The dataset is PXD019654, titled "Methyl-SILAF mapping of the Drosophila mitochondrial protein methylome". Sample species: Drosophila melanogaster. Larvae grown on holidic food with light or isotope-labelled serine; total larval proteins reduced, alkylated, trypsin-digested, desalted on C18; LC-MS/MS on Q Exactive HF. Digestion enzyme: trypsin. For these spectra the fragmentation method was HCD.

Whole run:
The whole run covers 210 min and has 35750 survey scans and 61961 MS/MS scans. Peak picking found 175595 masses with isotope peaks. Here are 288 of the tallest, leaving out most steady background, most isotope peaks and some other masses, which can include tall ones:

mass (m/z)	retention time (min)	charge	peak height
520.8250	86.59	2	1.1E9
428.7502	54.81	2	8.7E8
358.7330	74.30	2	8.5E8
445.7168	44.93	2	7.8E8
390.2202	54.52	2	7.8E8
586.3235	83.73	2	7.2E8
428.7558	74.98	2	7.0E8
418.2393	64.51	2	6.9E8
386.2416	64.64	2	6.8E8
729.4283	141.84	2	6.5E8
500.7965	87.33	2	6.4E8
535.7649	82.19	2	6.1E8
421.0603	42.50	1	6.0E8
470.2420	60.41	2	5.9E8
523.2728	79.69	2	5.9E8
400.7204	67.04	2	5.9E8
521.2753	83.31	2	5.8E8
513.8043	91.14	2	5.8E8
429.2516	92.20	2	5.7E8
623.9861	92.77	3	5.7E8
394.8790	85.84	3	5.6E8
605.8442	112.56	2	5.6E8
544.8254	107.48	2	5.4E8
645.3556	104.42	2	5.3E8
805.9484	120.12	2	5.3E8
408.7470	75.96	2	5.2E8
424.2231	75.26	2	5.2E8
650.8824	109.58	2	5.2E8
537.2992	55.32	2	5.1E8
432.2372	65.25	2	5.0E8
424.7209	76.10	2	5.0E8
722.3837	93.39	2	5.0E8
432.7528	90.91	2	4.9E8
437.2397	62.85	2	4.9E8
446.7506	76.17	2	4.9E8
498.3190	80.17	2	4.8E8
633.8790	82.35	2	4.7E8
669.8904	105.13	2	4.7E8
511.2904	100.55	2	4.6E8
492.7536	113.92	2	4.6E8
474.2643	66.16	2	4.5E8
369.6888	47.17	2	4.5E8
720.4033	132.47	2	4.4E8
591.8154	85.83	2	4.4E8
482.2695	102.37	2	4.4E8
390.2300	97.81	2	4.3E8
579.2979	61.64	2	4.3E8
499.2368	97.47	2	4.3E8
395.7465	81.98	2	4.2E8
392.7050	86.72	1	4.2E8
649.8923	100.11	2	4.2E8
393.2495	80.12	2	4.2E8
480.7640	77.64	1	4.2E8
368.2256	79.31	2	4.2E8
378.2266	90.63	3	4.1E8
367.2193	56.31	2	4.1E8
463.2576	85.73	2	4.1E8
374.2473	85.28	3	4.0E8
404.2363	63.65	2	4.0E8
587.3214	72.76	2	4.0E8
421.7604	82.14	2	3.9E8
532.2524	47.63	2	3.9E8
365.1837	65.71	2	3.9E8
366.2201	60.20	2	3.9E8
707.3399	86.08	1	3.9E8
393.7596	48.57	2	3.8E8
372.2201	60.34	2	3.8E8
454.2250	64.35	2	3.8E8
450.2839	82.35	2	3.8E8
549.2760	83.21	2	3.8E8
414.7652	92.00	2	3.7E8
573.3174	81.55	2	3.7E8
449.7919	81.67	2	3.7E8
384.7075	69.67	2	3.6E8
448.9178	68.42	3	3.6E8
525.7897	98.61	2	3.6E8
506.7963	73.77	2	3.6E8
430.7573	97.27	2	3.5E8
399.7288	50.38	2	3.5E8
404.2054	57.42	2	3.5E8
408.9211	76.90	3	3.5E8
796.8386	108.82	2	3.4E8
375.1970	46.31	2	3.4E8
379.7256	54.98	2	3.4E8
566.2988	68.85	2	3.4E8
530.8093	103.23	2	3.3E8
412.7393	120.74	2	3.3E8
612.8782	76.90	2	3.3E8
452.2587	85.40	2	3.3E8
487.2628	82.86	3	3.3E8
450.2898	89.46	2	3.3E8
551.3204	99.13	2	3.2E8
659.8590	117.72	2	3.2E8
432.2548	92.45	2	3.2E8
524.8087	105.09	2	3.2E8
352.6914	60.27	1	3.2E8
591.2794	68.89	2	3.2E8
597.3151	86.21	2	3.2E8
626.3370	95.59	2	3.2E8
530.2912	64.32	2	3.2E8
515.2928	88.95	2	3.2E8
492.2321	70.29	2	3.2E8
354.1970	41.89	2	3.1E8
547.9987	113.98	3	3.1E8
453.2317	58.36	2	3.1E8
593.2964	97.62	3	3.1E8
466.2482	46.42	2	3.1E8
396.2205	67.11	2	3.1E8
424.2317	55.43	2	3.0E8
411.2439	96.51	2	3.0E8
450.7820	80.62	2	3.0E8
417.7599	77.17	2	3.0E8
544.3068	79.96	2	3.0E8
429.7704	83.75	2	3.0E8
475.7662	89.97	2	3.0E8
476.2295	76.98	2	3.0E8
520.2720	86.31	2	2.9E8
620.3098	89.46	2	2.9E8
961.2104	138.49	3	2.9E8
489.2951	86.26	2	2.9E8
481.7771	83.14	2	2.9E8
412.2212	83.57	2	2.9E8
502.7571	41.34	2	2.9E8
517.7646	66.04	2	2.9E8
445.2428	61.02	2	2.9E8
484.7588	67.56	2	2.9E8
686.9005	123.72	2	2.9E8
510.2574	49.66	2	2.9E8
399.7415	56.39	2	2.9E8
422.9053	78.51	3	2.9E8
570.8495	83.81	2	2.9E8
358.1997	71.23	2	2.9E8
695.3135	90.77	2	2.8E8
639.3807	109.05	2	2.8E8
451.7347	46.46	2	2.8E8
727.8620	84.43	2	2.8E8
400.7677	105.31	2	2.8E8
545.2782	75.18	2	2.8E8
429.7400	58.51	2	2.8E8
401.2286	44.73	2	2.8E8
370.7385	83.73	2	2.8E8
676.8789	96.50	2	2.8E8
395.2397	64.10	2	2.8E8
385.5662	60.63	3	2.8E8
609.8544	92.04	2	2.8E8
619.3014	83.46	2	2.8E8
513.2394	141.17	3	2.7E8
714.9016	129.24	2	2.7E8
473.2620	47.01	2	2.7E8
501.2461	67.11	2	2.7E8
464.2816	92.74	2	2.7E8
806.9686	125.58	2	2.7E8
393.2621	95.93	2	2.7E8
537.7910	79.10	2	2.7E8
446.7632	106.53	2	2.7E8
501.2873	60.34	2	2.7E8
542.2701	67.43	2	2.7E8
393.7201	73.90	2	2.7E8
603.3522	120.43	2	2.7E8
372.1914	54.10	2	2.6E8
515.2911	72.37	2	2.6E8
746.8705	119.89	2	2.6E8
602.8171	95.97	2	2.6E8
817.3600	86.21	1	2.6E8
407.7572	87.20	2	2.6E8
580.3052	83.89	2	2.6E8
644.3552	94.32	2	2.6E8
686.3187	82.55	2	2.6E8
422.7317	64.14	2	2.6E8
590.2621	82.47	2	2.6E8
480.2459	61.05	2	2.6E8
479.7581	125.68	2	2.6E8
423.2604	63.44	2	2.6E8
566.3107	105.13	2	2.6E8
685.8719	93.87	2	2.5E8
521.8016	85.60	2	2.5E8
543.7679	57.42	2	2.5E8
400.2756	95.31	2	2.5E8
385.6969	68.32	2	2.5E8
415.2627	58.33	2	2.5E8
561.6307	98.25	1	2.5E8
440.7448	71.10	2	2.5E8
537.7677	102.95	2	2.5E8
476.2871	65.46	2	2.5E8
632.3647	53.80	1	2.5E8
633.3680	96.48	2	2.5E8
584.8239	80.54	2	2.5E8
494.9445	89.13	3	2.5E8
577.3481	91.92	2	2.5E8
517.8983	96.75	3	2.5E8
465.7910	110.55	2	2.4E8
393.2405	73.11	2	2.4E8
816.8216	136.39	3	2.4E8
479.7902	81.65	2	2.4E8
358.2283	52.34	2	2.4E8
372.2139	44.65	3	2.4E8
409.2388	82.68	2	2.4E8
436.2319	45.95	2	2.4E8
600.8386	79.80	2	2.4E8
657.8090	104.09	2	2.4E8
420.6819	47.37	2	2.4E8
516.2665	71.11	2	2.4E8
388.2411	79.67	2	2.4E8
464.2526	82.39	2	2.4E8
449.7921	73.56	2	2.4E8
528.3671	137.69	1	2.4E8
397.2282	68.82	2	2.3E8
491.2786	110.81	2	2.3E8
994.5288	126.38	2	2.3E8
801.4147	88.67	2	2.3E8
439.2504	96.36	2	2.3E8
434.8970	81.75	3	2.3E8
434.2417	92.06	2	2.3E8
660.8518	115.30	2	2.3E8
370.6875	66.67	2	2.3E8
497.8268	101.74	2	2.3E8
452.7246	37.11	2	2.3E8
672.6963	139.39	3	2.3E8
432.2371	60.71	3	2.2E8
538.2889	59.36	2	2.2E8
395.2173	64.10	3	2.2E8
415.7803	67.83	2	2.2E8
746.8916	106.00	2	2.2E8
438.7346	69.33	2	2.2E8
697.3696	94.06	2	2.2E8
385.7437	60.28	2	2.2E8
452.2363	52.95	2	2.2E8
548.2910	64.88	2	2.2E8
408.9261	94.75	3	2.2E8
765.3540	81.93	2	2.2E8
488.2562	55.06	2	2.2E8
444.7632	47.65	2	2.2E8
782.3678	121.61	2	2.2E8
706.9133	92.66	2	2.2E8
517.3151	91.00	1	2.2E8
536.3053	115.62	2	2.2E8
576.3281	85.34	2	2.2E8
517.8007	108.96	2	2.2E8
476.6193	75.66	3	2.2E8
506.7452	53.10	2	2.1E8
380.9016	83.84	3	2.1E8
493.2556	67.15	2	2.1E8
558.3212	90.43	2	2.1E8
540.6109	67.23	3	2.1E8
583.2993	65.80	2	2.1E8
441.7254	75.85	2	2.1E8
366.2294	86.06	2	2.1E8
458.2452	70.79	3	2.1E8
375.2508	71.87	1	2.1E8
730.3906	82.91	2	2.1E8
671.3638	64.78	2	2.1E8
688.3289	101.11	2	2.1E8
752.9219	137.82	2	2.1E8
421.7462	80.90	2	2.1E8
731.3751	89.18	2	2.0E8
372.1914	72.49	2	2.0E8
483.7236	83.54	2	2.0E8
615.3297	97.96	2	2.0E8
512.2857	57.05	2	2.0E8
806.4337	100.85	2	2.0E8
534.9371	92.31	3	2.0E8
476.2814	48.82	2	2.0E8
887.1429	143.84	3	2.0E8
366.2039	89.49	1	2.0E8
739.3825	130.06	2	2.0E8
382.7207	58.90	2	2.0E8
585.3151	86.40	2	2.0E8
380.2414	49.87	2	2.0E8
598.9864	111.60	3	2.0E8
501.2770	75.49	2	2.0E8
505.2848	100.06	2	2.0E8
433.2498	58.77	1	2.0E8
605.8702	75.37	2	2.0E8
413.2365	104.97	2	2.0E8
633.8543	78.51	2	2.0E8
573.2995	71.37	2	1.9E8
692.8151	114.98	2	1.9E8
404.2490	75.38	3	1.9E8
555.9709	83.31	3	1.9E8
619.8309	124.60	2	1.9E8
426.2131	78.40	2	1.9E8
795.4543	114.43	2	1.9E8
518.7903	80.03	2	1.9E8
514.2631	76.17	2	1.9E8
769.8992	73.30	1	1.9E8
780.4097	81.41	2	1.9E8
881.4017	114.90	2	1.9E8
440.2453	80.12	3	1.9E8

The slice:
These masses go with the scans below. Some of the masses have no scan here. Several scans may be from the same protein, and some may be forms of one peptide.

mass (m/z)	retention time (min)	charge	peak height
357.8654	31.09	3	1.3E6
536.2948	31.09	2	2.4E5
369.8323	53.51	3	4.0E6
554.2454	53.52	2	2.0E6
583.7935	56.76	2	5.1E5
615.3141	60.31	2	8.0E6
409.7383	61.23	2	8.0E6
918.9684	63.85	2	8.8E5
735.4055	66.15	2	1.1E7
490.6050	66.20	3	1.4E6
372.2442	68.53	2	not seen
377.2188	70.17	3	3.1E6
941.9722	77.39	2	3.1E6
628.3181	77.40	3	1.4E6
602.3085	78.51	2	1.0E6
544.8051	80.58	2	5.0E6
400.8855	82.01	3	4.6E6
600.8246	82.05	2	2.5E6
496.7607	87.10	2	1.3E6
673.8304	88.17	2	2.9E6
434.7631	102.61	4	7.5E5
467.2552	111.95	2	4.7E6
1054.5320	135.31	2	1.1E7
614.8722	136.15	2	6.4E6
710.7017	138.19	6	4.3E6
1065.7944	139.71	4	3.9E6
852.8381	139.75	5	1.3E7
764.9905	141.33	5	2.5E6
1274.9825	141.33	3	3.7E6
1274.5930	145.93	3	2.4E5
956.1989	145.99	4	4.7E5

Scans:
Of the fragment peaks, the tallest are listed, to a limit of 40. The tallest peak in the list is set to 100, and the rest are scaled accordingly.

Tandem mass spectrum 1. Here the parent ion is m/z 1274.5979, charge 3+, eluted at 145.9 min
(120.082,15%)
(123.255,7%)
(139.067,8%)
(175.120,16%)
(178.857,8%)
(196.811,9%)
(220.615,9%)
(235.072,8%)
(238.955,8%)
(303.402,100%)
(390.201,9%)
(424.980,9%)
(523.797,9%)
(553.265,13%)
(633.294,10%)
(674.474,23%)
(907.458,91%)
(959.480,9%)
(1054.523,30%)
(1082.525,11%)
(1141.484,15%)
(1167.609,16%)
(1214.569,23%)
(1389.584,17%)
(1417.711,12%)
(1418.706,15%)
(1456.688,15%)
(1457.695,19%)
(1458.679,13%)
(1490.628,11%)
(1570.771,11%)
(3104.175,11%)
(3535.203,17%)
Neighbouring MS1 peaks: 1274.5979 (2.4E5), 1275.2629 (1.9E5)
Putative IDs:
1. HLANMMGADAETFTQEDIDEAISYLFPSGLYDQK via the M+1 peak 90%
Ion assignments: 390.20 (y3); 553.27 (y4); 907.46 (y8); 1054.52 (y9); 1167.61 (y10); 1417.71 (y12); 1141.48 (b11); 633.29 (int PSGLYD); 120.08 (imm(F)); 1418.71 (y12 iso1)

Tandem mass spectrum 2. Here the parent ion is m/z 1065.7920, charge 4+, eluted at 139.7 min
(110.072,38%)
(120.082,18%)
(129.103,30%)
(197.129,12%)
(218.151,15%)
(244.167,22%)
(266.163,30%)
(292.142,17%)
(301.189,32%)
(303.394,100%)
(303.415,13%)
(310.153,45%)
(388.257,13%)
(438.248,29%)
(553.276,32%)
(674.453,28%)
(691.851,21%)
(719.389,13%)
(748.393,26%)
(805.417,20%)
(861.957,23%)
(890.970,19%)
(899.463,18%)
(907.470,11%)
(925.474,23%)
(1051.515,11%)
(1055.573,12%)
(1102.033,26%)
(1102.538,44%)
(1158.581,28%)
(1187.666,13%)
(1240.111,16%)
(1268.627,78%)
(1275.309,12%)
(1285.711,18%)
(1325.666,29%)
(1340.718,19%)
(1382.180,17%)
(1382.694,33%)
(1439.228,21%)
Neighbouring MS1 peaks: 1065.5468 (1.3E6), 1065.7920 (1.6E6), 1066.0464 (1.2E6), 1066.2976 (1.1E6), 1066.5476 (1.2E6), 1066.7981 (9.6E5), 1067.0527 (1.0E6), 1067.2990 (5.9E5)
Putative IDs:
1. TAHKN[+0.9840]GTTLKEEAINLGYLTEQQFNDWVRPEQMLGPK via the M+2 peak 90%
Ion assignments: 244.17 (y2); 301.19 (y3); 899.46 (y8); 1055.57 (y9); 1340.72 (y11); 1051.52 (y17++); 1102.03 (y18++); 1158.58 (y19++); 1240.11 (y20++); 1268.63 (y21++); 1382.18 (y23++); 310.15 (b3); 438.25 (b4); 553.28 (b5); 925.47 (b9); 1382.69 (b13); 691.85 (b13++); 748.39 (b14++); 805.42 (b15++); 861.96 (b16++); 129.10 (y1-H2O); 292.14 (b3-H2O); 907.47 (b9-H2O); 266.16 (int HK); 110.07 (imm(H)); 120.08 (imm(F)); 1102.54 (y18++ iso1)

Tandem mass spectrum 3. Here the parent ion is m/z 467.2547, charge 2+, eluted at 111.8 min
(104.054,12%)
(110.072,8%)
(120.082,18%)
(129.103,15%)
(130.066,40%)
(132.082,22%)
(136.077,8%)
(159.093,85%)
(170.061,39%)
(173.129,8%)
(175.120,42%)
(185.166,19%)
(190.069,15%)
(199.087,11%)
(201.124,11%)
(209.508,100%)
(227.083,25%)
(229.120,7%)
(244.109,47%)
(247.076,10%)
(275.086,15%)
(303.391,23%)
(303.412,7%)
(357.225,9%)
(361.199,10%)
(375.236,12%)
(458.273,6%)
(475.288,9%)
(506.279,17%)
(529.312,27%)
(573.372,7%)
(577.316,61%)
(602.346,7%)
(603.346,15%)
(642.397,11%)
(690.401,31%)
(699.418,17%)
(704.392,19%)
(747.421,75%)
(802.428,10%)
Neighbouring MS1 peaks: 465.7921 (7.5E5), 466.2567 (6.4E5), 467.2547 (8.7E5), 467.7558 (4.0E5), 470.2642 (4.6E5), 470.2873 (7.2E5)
Putative IDs:
1. WGIAMSLR 99%
Ion assignments: 175.12 (y1); 375.24 (y3); 506.28 (y4); 577.32 (y5); 690.40 (y6); 747.42 (y7); 244.11 (b2); 357.23 (y3-H2O); 173.13 (int SL-CO); 201.12 (int SL); 104.05 (imm(M)); 159.09 (imm(W))

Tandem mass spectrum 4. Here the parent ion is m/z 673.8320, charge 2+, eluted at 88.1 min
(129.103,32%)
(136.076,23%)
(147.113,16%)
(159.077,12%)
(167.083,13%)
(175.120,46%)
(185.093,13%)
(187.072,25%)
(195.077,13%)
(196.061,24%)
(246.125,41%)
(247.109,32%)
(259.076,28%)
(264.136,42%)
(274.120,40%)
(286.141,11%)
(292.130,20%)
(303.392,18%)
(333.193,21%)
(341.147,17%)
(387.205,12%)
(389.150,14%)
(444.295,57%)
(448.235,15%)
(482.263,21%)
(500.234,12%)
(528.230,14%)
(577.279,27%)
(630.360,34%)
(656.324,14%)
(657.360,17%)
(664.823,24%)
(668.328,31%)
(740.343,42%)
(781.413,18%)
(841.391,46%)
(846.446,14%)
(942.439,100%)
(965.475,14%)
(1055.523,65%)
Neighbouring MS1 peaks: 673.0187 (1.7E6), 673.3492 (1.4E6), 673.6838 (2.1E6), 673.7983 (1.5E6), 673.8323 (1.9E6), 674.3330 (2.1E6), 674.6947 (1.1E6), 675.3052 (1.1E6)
Putative IDs:
1. QYITTYEC[+57.0215]LR 90%
Ion assignments: 175.12 (y1); 448.24 (y3); 577.28 (y4); 740.34 (y5); 841.39 (y6); 942.44 (y7); 1055.52 (y8); 292.13 (b2); 274.12 (b2-H2O); 387.21 (b3-H2O); 264.14 (a2); 664.82 (prec-H2O++); 136.08 (imm(Y))

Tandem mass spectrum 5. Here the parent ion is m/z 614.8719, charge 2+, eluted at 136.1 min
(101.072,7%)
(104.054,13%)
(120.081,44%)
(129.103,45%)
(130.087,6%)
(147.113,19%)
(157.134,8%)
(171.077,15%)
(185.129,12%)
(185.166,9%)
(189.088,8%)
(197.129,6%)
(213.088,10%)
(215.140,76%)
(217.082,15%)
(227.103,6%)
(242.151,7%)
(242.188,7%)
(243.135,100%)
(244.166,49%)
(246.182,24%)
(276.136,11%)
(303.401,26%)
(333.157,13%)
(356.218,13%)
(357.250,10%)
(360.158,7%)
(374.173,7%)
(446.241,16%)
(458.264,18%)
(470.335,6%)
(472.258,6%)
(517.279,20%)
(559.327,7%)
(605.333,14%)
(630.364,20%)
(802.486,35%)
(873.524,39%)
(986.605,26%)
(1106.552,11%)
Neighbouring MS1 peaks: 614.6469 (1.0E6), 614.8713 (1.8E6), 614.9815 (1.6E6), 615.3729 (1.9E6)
Putative IDs:
1. LEIAGFQLLPK 99%
Ion assignments: 147.11 (y1); 244.17 (y2); 357.25 (y3); 470.34 (y4); 802.49 (y7); 873.52 (y8); 986.61 (y9); 243.14 (b2); 356.22 (b3); 129.10 (y1-H2O); 130.09 (y1-NH3); 215.14 (a2); 157.13 (int IA-CO); 185.13 (int IA); 242.15 (int QL); 276.14 (int FQ); 333.16 (int GFQ); 446.24 (int GFQL); 101.07 (imm(Q)); 120.08 (imm(F))

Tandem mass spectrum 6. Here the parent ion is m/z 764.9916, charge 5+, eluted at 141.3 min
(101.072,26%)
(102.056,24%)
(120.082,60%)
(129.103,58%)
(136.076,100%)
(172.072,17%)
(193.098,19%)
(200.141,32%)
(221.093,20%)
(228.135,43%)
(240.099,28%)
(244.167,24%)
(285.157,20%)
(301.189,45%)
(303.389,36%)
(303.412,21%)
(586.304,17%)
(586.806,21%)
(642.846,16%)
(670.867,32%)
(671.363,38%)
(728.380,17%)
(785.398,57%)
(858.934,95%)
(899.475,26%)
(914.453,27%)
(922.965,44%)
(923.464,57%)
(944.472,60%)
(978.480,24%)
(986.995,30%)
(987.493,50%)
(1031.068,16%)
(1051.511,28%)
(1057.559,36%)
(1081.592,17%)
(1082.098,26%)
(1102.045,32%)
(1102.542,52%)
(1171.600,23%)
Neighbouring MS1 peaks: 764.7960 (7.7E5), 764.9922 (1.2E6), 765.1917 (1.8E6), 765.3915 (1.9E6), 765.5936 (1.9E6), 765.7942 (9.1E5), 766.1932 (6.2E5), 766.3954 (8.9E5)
Putative IDs:
1. NGTTLKEEAINLGYLTEQQFNDWVRPEQMLGPK via the M+1 peak 99%
Ion assignments: 244.17 (y2); 301.19 (y3); 899.48 (y8); 670.87 (y11++); 728.38 (y12++); 785.40 (y13++); 858.93 (y14++); 922.97 (y15++); 987.00 (y16++); 1051.51 (y17++); 1102.05 (y18++); 172.07 (b2); 944.47 (b9); 1057.56 (b10); 1171.60 (b11); 586.30 (b11++); 642.85 (b12++); 671.36 (b13++); 129.10 (y1-H2O); 914.45 (y15-NH3++); 978.48 (y16-NH3++); 193.10 (int GY-CO); 200.14 (int IN-CO); 221.09 (int GY); 228.14 (int IN); 285.16 (int NLG); 101.07 (imm(Q)); 102.06 (imm(E)); 120.08 (imm(F)); 136.08 (imm(Y)); 586.81 (b11++ iso1); 923.46 (y15++ iso1); 987.49 (y16++ iso1); 1102.54 (y18++ iso1)

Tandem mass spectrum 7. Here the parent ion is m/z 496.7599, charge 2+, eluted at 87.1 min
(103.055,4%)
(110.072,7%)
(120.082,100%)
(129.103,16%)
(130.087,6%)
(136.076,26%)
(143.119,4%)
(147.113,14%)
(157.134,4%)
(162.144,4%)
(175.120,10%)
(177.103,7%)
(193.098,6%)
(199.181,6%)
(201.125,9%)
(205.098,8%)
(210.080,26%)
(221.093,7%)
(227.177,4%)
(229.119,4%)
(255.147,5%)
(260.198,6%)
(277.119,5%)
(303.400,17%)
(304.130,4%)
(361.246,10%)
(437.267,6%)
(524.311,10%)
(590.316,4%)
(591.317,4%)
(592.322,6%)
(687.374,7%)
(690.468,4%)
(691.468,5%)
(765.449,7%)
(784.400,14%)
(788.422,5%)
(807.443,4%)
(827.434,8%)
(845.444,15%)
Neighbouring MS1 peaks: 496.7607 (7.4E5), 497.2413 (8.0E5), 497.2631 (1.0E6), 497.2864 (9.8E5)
Putative IDs:
1. FGTYYTLK 99%
Ion assignments: 147.11 (y1); 260.20 (y2); 361.25 (y3); 524.31 (y4); 687.37 (y5); 788.42 (y6); 845.44 (y7); 205.10 (b2); 129.10 (y1-H2O); 130.09 (y1-NH3); 827.43 (y7-H2O); 177.10 (a2); 120.08 (imm(F)); 136.08 (imm(Y))

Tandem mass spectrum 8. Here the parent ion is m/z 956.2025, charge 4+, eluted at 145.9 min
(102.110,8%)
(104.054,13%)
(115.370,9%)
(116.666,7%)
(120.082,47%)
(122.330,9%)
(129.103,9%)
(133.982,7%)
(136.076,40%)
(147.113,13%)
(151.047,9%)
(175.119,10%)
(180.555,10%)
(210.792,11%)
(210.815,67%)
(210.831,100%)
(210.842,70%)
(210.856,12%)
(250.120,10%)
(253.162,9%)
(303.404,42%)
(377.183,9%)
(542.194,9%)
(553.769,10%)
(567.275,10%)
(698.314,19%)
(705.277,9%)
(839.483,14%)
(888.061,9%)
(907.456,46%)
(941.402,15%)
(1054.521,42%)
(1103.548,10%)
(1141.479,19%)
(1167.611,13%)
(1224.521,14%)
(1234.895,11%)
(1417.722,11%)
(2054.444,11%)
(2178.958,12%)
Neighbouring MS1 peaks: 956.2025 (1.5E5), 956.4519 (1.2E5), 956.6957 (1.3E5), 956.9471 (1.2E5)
Putative IDs:
1. HLANMMGADAETFTQEDIDEAISYLFPSGLYDQK via the M+1 peak 85%
2. something unlisted 15%
Ion assignments: 147.11 (y1); 907.46 (y8); 1054.52 (y9); 1167.61 (y10); 1417.72 (y12); 567.28 (b5); 698.31 (b6); 941.40 (b9); 1141.48 (b11); 129.10 (y1-H2O); 1224.52 (b12-H2O); 377.18 (int FTQ); 104.05 (imm(M)); 120.08 (imm(F)); 136.08 (imm(Y))

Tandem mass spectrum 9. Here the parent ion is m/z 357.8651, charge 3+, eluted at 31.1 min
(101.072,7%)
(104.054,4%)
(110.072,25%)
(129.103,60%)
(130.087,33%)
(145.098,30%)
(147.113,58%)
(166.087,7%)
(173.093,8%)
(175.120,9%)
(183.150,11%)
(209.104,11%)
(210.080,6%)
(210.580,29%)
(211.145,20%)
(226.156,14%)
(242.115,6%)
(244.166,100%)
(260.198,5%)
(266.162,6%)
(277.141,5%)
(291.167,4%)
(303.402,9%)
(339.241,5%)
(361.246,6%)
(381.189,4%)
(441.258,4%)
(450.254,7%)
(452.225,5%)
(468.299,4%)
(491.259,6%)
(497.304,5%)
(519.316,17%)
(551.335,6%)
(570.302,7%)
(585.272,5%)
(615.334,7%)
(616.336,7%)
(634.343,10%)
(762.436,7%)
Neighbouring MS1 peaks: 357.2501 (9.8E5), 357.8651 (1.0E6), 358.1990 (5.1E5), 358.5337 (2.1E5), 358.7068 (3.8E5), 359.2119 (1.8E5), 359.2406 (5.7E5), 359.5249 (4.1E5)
Putative IDs:
1. TAHKN[+0.9840]GTTLK 99%
Ion assignments: 147.11 (y1); 260.20 (y2); 361.25 (y3); 519.32 (y5); 634.34 (y6); 762.44 (y7); 450.25 (y8++); 173.09 (b2); 277.14 (b5++); 129.10 (y1-H2O); 130.09 (y1-NH3); 616.34 (y6-H2O); 145.10 (a2); 381.19 (int HKN[+0.9840]); 452.23 (int AHKN[+0.9840]); 110.07 (imm(H))

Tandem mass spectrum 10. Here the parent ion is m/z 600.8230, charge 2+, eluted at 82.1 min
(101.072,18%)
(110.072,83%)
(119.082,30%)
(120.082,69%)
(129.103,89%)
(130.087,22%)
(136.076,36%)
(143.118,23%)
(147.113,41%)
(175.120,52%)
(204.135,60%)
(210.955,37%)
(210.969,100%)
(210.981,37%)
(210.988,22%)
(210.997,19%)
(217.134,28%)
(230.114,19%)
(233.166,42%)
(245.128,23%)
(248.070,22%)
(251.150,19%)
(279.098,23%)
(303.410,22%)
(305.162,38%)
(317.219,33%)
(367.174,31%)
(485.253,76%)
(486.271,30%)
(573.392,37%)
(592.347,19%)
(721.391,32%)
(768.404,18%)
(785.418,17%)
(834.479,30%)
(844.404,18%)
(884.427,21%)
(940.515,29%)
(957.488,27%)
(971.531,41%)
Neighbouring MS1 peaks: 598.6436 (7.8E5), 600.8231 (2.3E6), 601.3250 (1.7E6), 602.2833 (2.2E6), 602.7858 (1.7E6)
Putative IDs:
1. TQHLEFQIGK 99%
Ion assignments: 147.11 (y1); 204.14 (y2); 317.22 (y3); 592.35 (y5); 721.39 (y6); 834.48 (y7); 971.53 (y8); 486.27 (y8++); 230.11 (b2); 367.17 (b3); 884.43 (b7); 129.10 (y1-H2O); 130.09 (y1-NH3); 101.07 (imm(Q)); 110.07 (imm(H)); 120.08 (imm(F))

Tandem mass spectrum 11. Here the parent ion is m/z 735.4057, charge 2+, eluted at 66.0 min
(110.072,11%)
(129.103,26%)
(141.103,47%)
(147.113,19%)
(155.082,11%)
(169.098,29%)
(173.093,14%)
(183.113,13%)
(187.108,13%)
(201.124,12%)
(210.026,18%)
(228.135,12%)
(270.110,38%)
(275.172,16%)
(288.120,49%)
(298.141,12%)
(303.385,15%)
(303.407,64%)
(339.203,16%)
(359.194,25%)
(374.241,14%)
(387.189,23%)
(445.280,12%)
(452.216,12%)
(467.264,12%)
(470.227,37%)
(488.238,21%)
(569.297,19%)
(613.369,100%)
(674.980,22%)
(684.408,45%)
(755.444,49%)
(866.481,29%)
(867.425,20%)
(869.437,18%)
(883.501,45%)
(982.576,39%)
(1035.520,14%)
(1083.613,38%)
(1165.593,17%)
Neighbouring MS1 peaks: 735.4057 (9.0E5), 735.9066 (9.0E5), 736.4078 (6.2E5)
Putative IDs:
1. ATDVTVQAAPAAVQK 99%
Ion assignments: 147.11 (y1); 275.17 (y2); 374.24 (y3); 445.28 (y4); 613.37 (y6); 684.41 (y7); 755.44 (y8); 883.50 (y9); 982.58 (y10); 1083.61 (y11); 173.09 (b2); 288.12 (b3); 387.19 (b4); 488.24 (b5); 129.10 (y1-H2O); 866.48 (y9-NH3); 155.08 (b2-H2O); 270.11 (b3-H2O); 470.23 (b5-H2O); 569.30 (b6-H2O); 359.19 (a4); 141.10 (int AP-CO); 169.10 (int AP); 183.11 (int VT-H2O); 201.12 (int VT); 228.14 (int VQ); 339.20 (int PAAV); 467.26 (int PAAVQ)

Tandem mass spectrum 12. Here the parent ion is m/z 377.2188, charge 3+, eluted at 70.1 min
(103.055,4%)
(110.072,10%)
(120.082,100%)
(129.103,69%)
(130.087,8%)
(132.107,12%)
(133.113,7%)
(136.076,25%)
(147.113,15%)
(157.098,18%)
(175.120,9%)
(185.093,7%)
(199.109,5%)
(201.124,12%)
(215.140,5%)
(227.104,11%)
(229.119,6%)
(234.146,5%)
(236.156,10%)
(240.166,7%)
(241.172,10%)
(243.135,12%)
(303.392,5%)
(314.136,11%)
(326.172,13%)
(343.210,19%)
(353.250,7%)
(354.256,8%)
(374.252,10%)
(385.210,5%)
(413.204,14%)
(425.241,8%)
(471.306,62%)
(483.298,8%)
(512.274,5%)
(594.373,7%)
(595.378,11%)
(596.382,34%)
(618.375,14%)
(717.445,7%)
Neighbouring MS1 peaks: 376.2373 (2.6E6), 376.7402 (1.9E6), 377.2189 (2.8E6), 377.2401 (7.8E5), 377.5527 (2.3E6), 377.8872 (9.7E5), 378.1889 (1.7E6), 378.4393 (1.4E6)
Putative IDs:
1. SPEVVFPARK 99%
Ion assignments: 147.11 (y1); 374.25 (y3); 471.31 (y4); 236.16 (y4++); 618.38 (y5); 717.45 (y6); 185.09 (b2); 314.14 (b3); 413.20 (b4); 512.27 (b5); 129.10 (y1-H2O); 130.09 (y1-NH3); 157.10 (a2); 385.21 (a4); 199.11 (int PE-CO); 201.12 (int EV-CO); 227.10 (int PE); 229.12 (int EV); 326.17 (int PEV); 425.24 (int PEVV); 120.08 (imm(F))

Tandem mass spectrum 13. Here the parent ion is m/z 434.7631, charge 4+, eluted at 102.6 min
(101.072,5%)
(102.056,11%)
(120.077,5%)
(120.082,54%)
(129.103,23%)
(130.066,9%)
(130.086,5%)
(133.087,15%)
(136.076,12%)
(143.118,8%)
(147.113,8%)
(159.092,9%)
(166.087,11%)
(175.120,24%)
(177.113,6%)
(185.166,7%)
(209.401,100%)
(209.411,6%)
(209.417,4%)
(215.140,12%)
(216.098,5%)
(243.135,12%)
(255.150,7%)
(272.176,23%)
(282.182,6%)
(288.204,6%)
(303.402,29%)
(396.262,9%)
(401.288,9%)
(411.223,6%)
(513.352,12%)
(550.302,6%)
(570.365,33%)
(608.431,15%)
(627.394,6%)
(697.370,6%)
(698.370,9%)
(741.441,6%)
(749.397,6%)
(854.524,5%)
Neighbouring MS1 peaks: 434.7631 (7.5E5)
Putative IDs: none found

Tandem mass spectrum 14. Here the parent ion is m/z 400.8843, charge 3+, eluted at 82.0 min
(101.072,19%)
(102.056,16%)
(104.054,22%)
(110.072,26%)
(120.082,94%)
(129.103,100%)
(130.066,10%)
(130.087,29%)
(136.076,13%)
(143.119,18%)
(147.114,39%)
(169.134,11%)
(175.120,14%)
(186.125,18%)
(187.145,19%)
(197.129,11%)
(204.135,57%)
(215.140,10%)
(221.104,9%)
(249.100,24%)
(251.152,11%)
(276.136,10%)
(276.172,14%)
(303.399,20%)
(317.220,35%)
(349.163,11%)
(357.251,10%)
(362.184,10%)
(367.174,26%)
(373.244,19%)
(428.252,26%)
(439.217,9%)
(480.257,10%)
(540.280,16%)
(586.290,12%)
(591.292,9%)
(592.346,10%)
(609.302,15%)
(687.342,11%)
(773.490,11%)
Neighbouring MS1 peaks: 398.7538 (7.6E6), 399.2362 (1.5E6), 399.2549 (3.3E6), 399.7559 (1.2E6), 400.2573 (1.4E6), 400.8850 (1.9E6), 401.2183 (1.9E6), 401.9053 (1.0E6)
Same neutral mass as scan 10, in a different charge state and at about the same time. The peaks in common include that scan's b3, y1, y2, y3 and y5.
Putative IDs:
1. TQHLEFQIGK 99%
Ion assignments: 147.11 (y1); 204.14 (y2); 317.22 (y3); 592.35 (y5); 367.17 (b3); 480.26 (b4); 609.30 (b5); 129.10 (y1-H2O); 130.09 (y1-NH3); 186.13 (y2-H2O); 428.25 (y4-NH3); 349.16 (b3-H2O); 591.29 (b5-H2O); 251.15 (int HL); 276.14 (int FQ); 101.07 (imm(Q)); 102.06 (imm(E)); 110.07 (imm(H)); 120.08 (imm(F))

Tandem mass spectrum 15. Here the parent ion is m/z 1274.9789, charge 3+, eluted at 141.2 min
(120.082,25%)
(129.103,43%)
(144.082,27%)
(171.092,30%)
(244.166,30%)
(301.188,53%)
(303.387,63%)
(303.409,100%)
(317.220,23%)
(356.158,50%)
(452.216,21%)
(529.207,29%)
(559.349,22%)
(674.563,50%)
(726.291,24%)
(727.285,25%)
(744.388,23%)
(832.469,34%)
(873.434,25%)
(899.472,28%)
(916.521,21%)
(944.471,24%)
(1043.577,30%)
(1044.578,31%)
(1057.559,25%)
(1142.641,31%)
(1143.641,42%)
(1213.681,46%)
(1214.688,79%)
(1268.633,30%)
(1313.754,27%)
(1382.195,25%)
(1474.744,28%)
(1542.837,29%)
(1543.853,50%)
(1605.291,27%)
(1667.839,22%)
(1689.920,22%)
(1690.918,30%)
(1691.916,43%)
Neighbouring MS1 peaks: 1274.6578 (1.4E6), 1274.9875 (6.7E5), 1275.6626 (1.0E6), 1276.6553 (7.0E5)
Putative IDs:
1. NGTTLKEEAIN[+0.9840]LGYLTEQQFNDWVRPEQMLGPK via the M+2 peak 35%
2. NGTTLKEEAINLGYLTEQQFNDWVRPEQMLGPK via the M+3 peak 25%
3. NGTTLKEEAINLGYLTEQQFN[+0.9840]DWVRPEQMLGPK via the M+2 peak 15%
4. NGTTLKEEAINLGYLTEQ[+0.9840]QFNDWVRPEQMLGPK via the M+2 peak 5%
5. something unlisted 20%
The 1 Da shift has two readings: isotope or deamidation.
Ion assignments, taking the likeliest candidate: 244.17 (y2); 301.19 (y3); 899.47 (y8); 1268.63 (y21++); 1474.74 (y25++); 1667.84 (y28++); 744.39 (b7); 873.43 (b8); 944.47 (b9); 1057.56 (b10); 129.10 (y1-H2O); 356.16 (b4-H2O); 120.08 (imm(F))

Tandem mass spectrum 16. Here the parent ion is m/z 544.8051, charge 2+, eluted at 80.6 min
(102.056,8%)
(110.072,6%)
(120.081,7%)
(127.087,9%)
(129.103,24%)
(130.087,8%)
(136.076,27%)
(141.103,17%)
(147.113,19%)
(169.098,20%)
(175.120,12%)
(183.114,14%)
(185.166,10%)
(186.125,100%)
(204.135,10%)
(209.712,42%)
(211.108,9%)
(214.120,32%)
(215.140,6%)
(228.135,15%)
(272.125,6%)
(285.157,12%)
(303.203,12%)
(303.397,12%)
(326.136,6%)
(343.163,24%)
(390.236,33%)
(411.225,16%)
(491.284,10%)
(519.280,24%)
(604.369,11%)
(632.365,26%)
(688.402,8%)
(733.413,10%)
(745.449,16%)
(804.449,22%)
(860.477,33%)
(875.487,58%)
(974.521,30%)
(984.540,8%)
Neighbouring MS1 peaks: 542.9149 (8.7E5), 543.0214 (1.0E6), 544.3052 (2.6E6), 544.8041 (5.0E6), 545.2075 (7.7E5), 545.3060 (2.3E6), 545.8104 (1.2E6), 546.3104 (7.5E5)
Putative IDs:
1. NVAAEITSVGK 99%
Ion assignments: 147.11 (y1); 204.14 (y2); 303.20 (y3); 390.24 (y4); 491.28 (y5); 604.37 (y6); 733.41 (y7); 804.45 (y8); 875.49 (y9); 214.12 (b2); 285.16 (b3); 129.10 (y1-H2O); 130.09 (y1-NH3); 186.13 (a2); 215.14 (int IT); 272.13 (int AAE); 102.06 (imm(E))

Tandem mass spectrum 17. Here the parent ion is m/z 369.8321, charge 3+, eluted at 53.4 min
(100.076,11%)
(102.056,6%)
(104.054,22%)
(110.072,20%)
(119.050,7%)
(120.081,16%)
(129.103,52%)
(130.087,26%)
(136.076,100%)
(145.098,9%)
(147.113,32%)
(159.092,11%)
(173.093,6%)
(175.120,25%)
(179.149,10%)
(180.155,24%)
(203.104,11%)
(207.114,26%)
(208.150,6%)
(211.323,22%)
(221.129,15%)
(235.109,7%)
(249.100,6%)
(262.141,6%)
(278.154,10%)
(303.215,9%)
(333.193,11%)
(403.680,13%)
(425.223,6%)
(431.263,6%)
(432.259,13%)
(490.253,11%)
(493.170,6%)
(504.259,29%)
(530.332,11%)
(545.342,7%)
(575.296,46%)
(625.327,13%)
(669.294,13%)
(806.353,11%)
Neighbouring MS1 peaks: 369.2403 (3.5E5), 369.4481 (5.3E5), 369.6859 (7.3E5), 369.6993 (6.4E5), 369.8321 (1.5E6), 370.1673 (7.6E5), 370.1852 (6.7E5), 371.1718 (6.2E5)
Putative IDs:
1. ATEHDEFMK 99%
Ion assignments: 147.11 (y1); 278.15 (y2); 425.22 (y3); 669.29 (y5); 806.35 (y6); 403.68 (y6++); 173.09 (b2); 129.10 (y1-H2O); 130.09 (y1-NH3); 145.10 (a2); 102.06 (imm(E)); 104.05 (imm(M)); 110.07 (imm(H)); 120.08 (imm(F))

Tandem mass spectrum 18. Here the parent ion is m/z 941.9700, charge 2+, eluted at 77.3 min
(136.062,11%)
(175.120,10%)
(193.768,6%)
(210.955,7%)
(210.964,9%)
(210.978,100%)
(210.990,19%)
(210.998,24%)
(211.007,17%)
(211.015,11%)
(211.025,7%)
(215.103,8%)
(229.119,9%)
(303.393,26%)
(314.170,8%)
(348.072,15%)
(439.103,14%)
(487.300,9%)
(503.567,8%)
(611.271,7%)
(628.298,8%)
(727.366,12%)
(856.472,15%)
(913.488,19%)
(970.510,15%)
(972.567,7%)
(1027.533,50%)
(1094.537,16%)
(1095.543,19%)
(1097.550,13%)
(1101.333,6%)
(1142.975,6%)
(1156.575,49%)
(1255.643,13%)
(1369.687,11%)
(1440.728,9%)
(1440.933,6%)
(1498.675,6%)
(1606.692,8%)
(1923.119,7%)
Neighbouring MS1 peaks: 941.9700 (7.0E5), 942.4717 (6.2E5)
Putative IDs:
1. VDVEANVEGGGPSGQAGAIR 99%
Ion assignments: 175.12 (y1); 487.30 (y5); 856.47 (y9); 913.49 (y10); 970.51 (y11); 1027.53 (y12); 1156.58 (y13); 1255.64 (y14); 1369.69 (y15); 1440.73 (y16); 215.10 (b2); 314.17 (b3); 628.30 (b6); 727.37 (b7); 611.27 (b6-NH3)

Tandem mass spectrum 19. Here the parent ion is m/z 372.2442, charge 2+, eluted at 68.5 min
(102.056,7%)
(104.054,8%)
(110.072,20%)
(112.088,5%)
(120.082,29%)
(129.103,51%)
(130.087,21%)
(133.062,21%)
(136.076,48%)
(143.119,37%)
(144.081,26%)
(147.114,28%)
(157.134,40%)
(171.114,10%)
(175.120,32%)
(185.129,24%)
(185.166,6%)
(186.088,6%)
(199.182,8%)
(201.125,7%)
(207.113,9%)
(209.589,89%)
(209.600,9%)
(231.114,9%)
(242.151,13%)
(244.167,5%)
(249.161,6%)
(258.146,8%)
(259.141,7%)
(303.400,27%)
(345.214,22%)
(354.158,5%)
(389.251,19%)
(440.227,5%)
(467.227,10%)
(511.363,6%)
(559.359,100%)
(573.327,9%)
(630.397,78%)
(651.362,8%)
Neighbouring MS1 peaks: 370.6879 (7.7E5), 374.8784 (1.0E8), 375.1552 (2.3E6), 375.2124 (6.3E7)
Putative IDs:
1. LAGLLTR 95%
Ion assignments: 175.12 (y1); 389.25 (y3); 559.36 (y5); 630.40 (y6); 185.13 (b2); 242.15 (b3); 259.14 (y2-NH3); 157.13 (a2); 112.09 (imm(R-NH3))

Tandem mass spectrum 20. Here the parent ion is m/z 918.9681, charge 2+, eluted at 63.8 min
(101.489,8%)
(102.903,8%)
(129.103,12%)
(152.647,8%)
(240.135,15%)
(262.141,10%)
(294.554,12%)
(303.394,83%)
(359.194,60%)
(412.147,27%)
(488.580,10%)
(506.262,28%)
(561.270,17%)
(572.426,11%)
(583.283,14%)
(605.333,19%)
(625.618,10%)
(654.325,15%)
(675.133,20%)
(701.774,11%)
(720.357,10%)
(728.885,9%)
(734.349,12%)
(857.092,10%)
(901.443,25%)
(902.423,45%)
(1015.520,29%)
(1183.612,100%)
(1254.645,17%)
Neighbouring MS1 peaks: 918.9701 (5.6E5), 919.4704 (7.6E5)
Putative IDs:
1. SANPAAAAPAPAINNSSAGGK 90%
Ion assignments: 506.26 (y6); 734.35 (y8); 1015.52 (y11); 1183.61 (y13); 1254.65 (y14); 583.28 (b7); 654.33 (b8); 129.10 (y1-H2O); 901.44 (b11-H2O); 902.42 (b11-NH3); 240.14 (int PAA)

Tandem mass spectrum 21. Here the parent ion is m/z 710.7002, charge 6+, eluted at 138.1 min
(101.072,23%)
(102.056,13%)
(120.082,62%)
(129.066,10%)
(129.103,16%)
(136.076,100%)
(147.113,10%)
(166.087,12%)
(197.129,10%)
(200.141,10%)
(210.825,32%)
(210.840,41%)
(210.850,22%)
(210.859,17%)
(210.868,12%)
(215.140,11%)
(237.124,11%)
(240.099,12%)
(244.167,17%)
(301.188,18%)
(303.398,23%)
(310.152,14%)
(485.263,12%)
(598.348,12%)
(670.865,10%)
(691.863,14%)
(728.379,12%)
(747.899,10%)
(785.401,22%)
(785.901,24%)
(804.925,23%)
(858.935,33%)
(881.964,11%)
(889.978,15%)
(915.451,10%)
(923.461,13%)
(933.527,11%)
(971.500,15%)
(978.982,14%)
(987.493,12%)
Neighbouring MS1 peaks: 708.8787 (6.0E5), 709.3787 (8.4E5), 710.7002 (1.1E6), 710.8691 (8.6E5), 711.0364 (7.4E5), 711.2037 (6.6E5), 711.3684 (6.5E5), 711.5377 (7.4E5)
Putative IDs:
1. TAHKNGTTLKEEAINLGYLTEQQFNDWVRPEQMLGPK via the M+2 peak 65%
2. TAHKNGTTLKEEAINLGYLTEQQ[+0.9840]FNDWVRPEQMLGPK via the M+1 peak 15%
3. TAHKNGTTLKEEAINLGYLTEQ[+0.9840]QFNDWVRPEQMLGPK via the M+1 peak 5%
4. TAHKNGTTLKEEAINLGYLTEQQFN[+0.9840]DWVRPEQMLGPK via the M+1 peak 5%
The 1 Da shift has two readings: isotope or deamidation.
Ion assignments, taking the likeliest candidate: 147.11 (y1); 244.17 (y2); 301.19 (y3); 670.87 (y11++); 728.38 (y12++); 785.40 (y13++); 858.94 (y14++); 310.15 (b3); 747.90 (b14++); 804.93 (b15++); 889.98 (b17++); 129.10 (y1-H2O); 197.13 (int TL-H2O); 215.14 (int TL); 101.07 (imm(Q)); 102.06 (imm(E)); 120.08 (imm(F)); 136.08 (imm(Y)); 785.90 (y13++ iso1)

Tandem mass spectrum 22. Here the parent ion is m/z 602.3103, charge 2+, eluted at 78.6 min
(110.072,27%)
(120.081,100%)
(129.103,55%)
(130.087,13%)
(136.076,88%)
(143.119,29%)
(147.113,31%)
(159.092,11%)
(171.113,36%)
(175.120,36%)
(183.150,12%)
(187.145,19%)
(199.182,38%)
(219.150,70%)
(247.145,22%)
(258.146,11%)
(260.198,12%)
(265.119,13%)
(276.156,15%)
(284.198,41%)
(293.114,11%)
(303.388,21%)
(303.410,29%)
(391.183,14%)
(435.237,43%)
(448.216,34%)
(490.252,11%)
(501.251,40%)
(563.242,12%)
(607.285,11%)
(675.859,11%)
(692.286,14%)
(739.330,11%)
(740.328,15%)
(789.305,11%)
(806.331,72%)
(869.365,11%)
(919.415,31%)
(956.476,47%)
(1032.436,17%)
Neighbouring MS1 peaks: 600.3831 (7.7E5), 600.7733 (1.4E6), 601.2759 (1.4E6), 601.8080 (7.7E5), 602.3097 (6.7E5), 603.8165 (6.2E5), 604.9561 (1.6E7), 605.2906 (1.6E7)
Putative IDs:
1. GLLINEDGSER via the M+1 peak 99%
Ion assignments: 175.12 (y1); 448.22 (y4); 563.24 (y5); 692.29 (y6); 806.33 (y7); 919.42 (y8); 171.11 (b2); 284.20 (b3); 789.31 (y7-NH3); 143.12 (a2)

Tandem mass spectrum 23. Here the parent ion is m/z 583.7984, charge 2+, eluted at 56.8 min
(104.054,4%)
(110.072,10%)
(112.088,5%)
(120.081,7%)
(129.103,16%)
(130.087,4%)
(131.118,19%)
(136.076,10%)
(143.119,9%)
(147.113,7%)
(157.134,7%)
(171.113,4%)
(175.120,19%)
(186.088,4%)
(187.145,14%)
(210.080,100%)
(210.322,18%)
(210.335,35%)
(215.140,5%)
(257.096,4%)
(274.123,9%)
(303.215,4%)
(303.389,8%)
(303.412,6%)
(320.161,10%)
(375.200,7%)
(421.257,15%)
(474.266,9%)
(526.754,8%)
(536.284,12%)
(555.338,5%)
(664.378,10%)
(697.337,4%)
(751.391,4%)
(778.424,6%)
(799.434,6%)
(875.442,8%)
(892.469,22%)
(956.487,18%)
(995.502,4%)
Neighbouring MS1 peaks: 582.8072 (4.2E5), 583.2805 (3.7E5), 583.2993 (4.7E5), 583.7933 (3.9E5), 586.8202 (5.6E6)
Putative IDs:
1. LC[+57.0215]NNKDVFR via the M+1 peak 99%
Ion assignments: 175.12 (y1); 421.26 (y3); 536.28 (y4); 664.38 (y5); 778.42 (y6); 892.47 (y7); 526.75 (y8++); 274.12 (b2); 875.44 (y7-NH3); 112.09 (imm(R-NH3)); 120.08 (imm(F))

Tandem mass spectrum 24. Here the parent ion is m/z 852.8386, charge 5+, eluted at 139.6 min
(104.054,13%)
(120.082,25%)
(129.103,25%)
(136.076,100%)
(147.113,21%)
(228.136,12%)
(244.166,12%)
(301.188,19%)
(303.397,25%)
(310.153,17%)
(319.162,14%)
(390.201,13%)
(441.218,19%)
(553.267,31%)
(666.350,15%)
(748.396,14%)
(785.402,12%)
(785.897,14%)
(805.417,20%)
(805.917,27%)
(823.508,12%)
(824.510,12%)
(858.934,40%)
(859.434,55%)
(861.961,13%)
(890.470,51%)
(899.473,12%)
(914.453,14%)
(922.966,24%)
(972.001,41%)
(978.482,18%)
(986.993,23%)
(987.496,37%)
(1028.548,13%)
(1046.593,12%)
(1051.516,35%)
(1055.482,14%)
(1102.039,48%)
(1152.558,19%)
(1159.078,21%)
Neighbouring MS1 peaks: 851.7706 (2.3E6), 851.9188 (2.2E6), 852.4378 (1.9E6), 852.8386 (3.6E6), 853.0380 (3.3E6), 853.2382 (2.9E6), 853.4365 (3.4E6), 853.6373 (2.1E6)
Putative IDs:
1. TAHKN[+0.9840]GTTLKEEAINLGYLTEQQFNDWVRPEQMLGPK via the M+2 peak 90%
Ion assignments: 147.11 (y1); 244.17 (y2); 301.19 (y3); 899.47 (y8); 785.40 (y13++); 858.93 (y14++); 922.97 (y15++); 986.99 (y16++); 1051.52 (y17++); 1102.04 (y18++); 310.15 (b3); 748.40 (b14++); 805.42 (b15++); 861.96 (b16++); 890.47 (b17++); 972.00 (b18++); 1028.55 (b19++); 129.10 (y1-H2O); 914.45 (y15-NH3++); 978.48 (y16-NH3++); 228.14 (int IN); 104.05 (imm(M)); 120.08 (imm(F)); 136.08 (imm(Y)); 785.90 (y13++ iso1); 805.92 (b15++ iso1); 859.43 (y14++ iso1); 987.50 (y16++ iso1)

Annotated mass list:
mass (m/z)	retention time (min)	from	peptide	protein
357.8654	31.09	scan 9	TAHKN[+0.9840]GTTLK	Fum1
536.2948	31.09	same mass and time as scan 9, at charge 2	TAHKN[+0.9840]GTTLK	Fum1
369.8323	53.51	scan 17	ATEHDEFMK	mRpS9
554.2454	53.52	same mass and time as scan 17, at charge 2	ATEHDEFMK	mRpS9
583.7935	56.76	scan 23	LC[+57.0215]NNKDVFR via the M+1 peak	anon-66Db
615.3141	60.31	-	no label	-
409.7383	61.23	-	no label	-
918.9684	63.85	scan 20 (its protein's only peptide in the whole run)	SANPAAAAPAPAINNSSAGGK	LD29159p (Q9VR55) (rests on one peptide)
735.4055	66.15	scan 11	ATDVTVQAAPAAVQK	mRpS9
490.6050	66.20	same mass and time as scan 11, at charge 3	ATDVTVQAAPAAVQK	mRpS9
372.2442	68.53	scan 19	LAGLLTR	mRpS9
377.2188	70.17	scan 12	SPEVVFPARK	mRpS9
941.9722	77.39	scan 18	VDVEANVEGGGPSGQAGAIR	mRpS9
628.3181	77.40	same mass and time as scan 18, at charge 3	VDVEANVEGGGPSGQAGAIR	mRpS9
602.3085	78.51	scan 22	GLLINEDGSER via the M+1 peak	Bmcp
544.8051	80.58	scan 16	NVAAEITSVGK	anon-66Db
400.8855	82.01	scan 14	TQHLEFQIGK	mRpS9
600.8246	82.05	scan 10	TQHLEFQIGK	mRpS9
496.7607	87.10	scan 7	FGTYYTLK	Bmcp
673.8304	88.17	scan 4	QYITTYEC[+57.0215]LR	mRpS9
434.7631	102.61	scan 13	no label	-
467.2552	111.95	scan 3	WGIAMSLR	mRpS9
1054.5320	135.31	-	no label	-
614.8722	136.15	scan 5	LEIAGFQLLPK	mRpS9
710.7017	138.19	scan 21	TAHKNGTTLKEEAINLGYLTEQQFNDWVRPEQMLGPK via the M+2 peak (uncertain)	Fum1
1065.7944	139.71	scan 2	TAHKN[+0.9840]GTTLKEEAINLGYLTEQQFNDWVRPEQMLGPK via the M+2 peak	Fum1
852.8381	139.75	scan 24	TAHKN[+0.9840]GTTLKEEAINLGYLTEQQFNDWVRPEQMLGPK via the M+2 peak	Fum1
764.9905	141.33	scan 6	NGTTLKEEAINLGYLTEQQFNDWVRPEQMLGPK via the M+1 peak	Fum1
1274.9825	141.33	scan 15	NGTTLKEEAIN[+0.9840]LGYLTEQQFNDWVRPEQMLGPK via the M+2 peak (uncertain)	Fum1
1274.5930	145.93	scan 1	HLANMMGADAETFTQEDIDEAISYLFPSGLYDQK via the M+1 peak	mRpS9
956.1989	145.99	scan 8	HLANMMGADAETFTQEDIDEAISYLFPSGLYDQK via the M+1 peak	mRpS9

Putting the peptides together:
- Scans 1, 3, 4, 5, 8, 10, 11, 12, 14, 17, 18 and 19: 10 peptides of Small ribosomal subunit protein uS9m (mRpS9, Q8SXF0). These scans cover residues 38-52, 66-84, 86-119, 126-135, 191-201, 267-276, 325-352 and 365-371 of its 395 residues.
- Scans 2, 6, 9, 15, 21 and 24: 3 peptides of fumarate hydratase (Fum1, Q8SXM1). These scans cover residues 459-495 of its 495 residues.
- Scans 7 and 22: 2 peptides of Mitochondrial uncoupling protein Bmcp (Bmcp, Q7K566). These scans cover residues 88-95 and 102-112 of its 303 residues.
- Scans 16 and 23: 2 peptides of ANON-66Db protein (anon-66Db, P91617). These scans cover residues 60-70 and 258-266 of its 436 residues.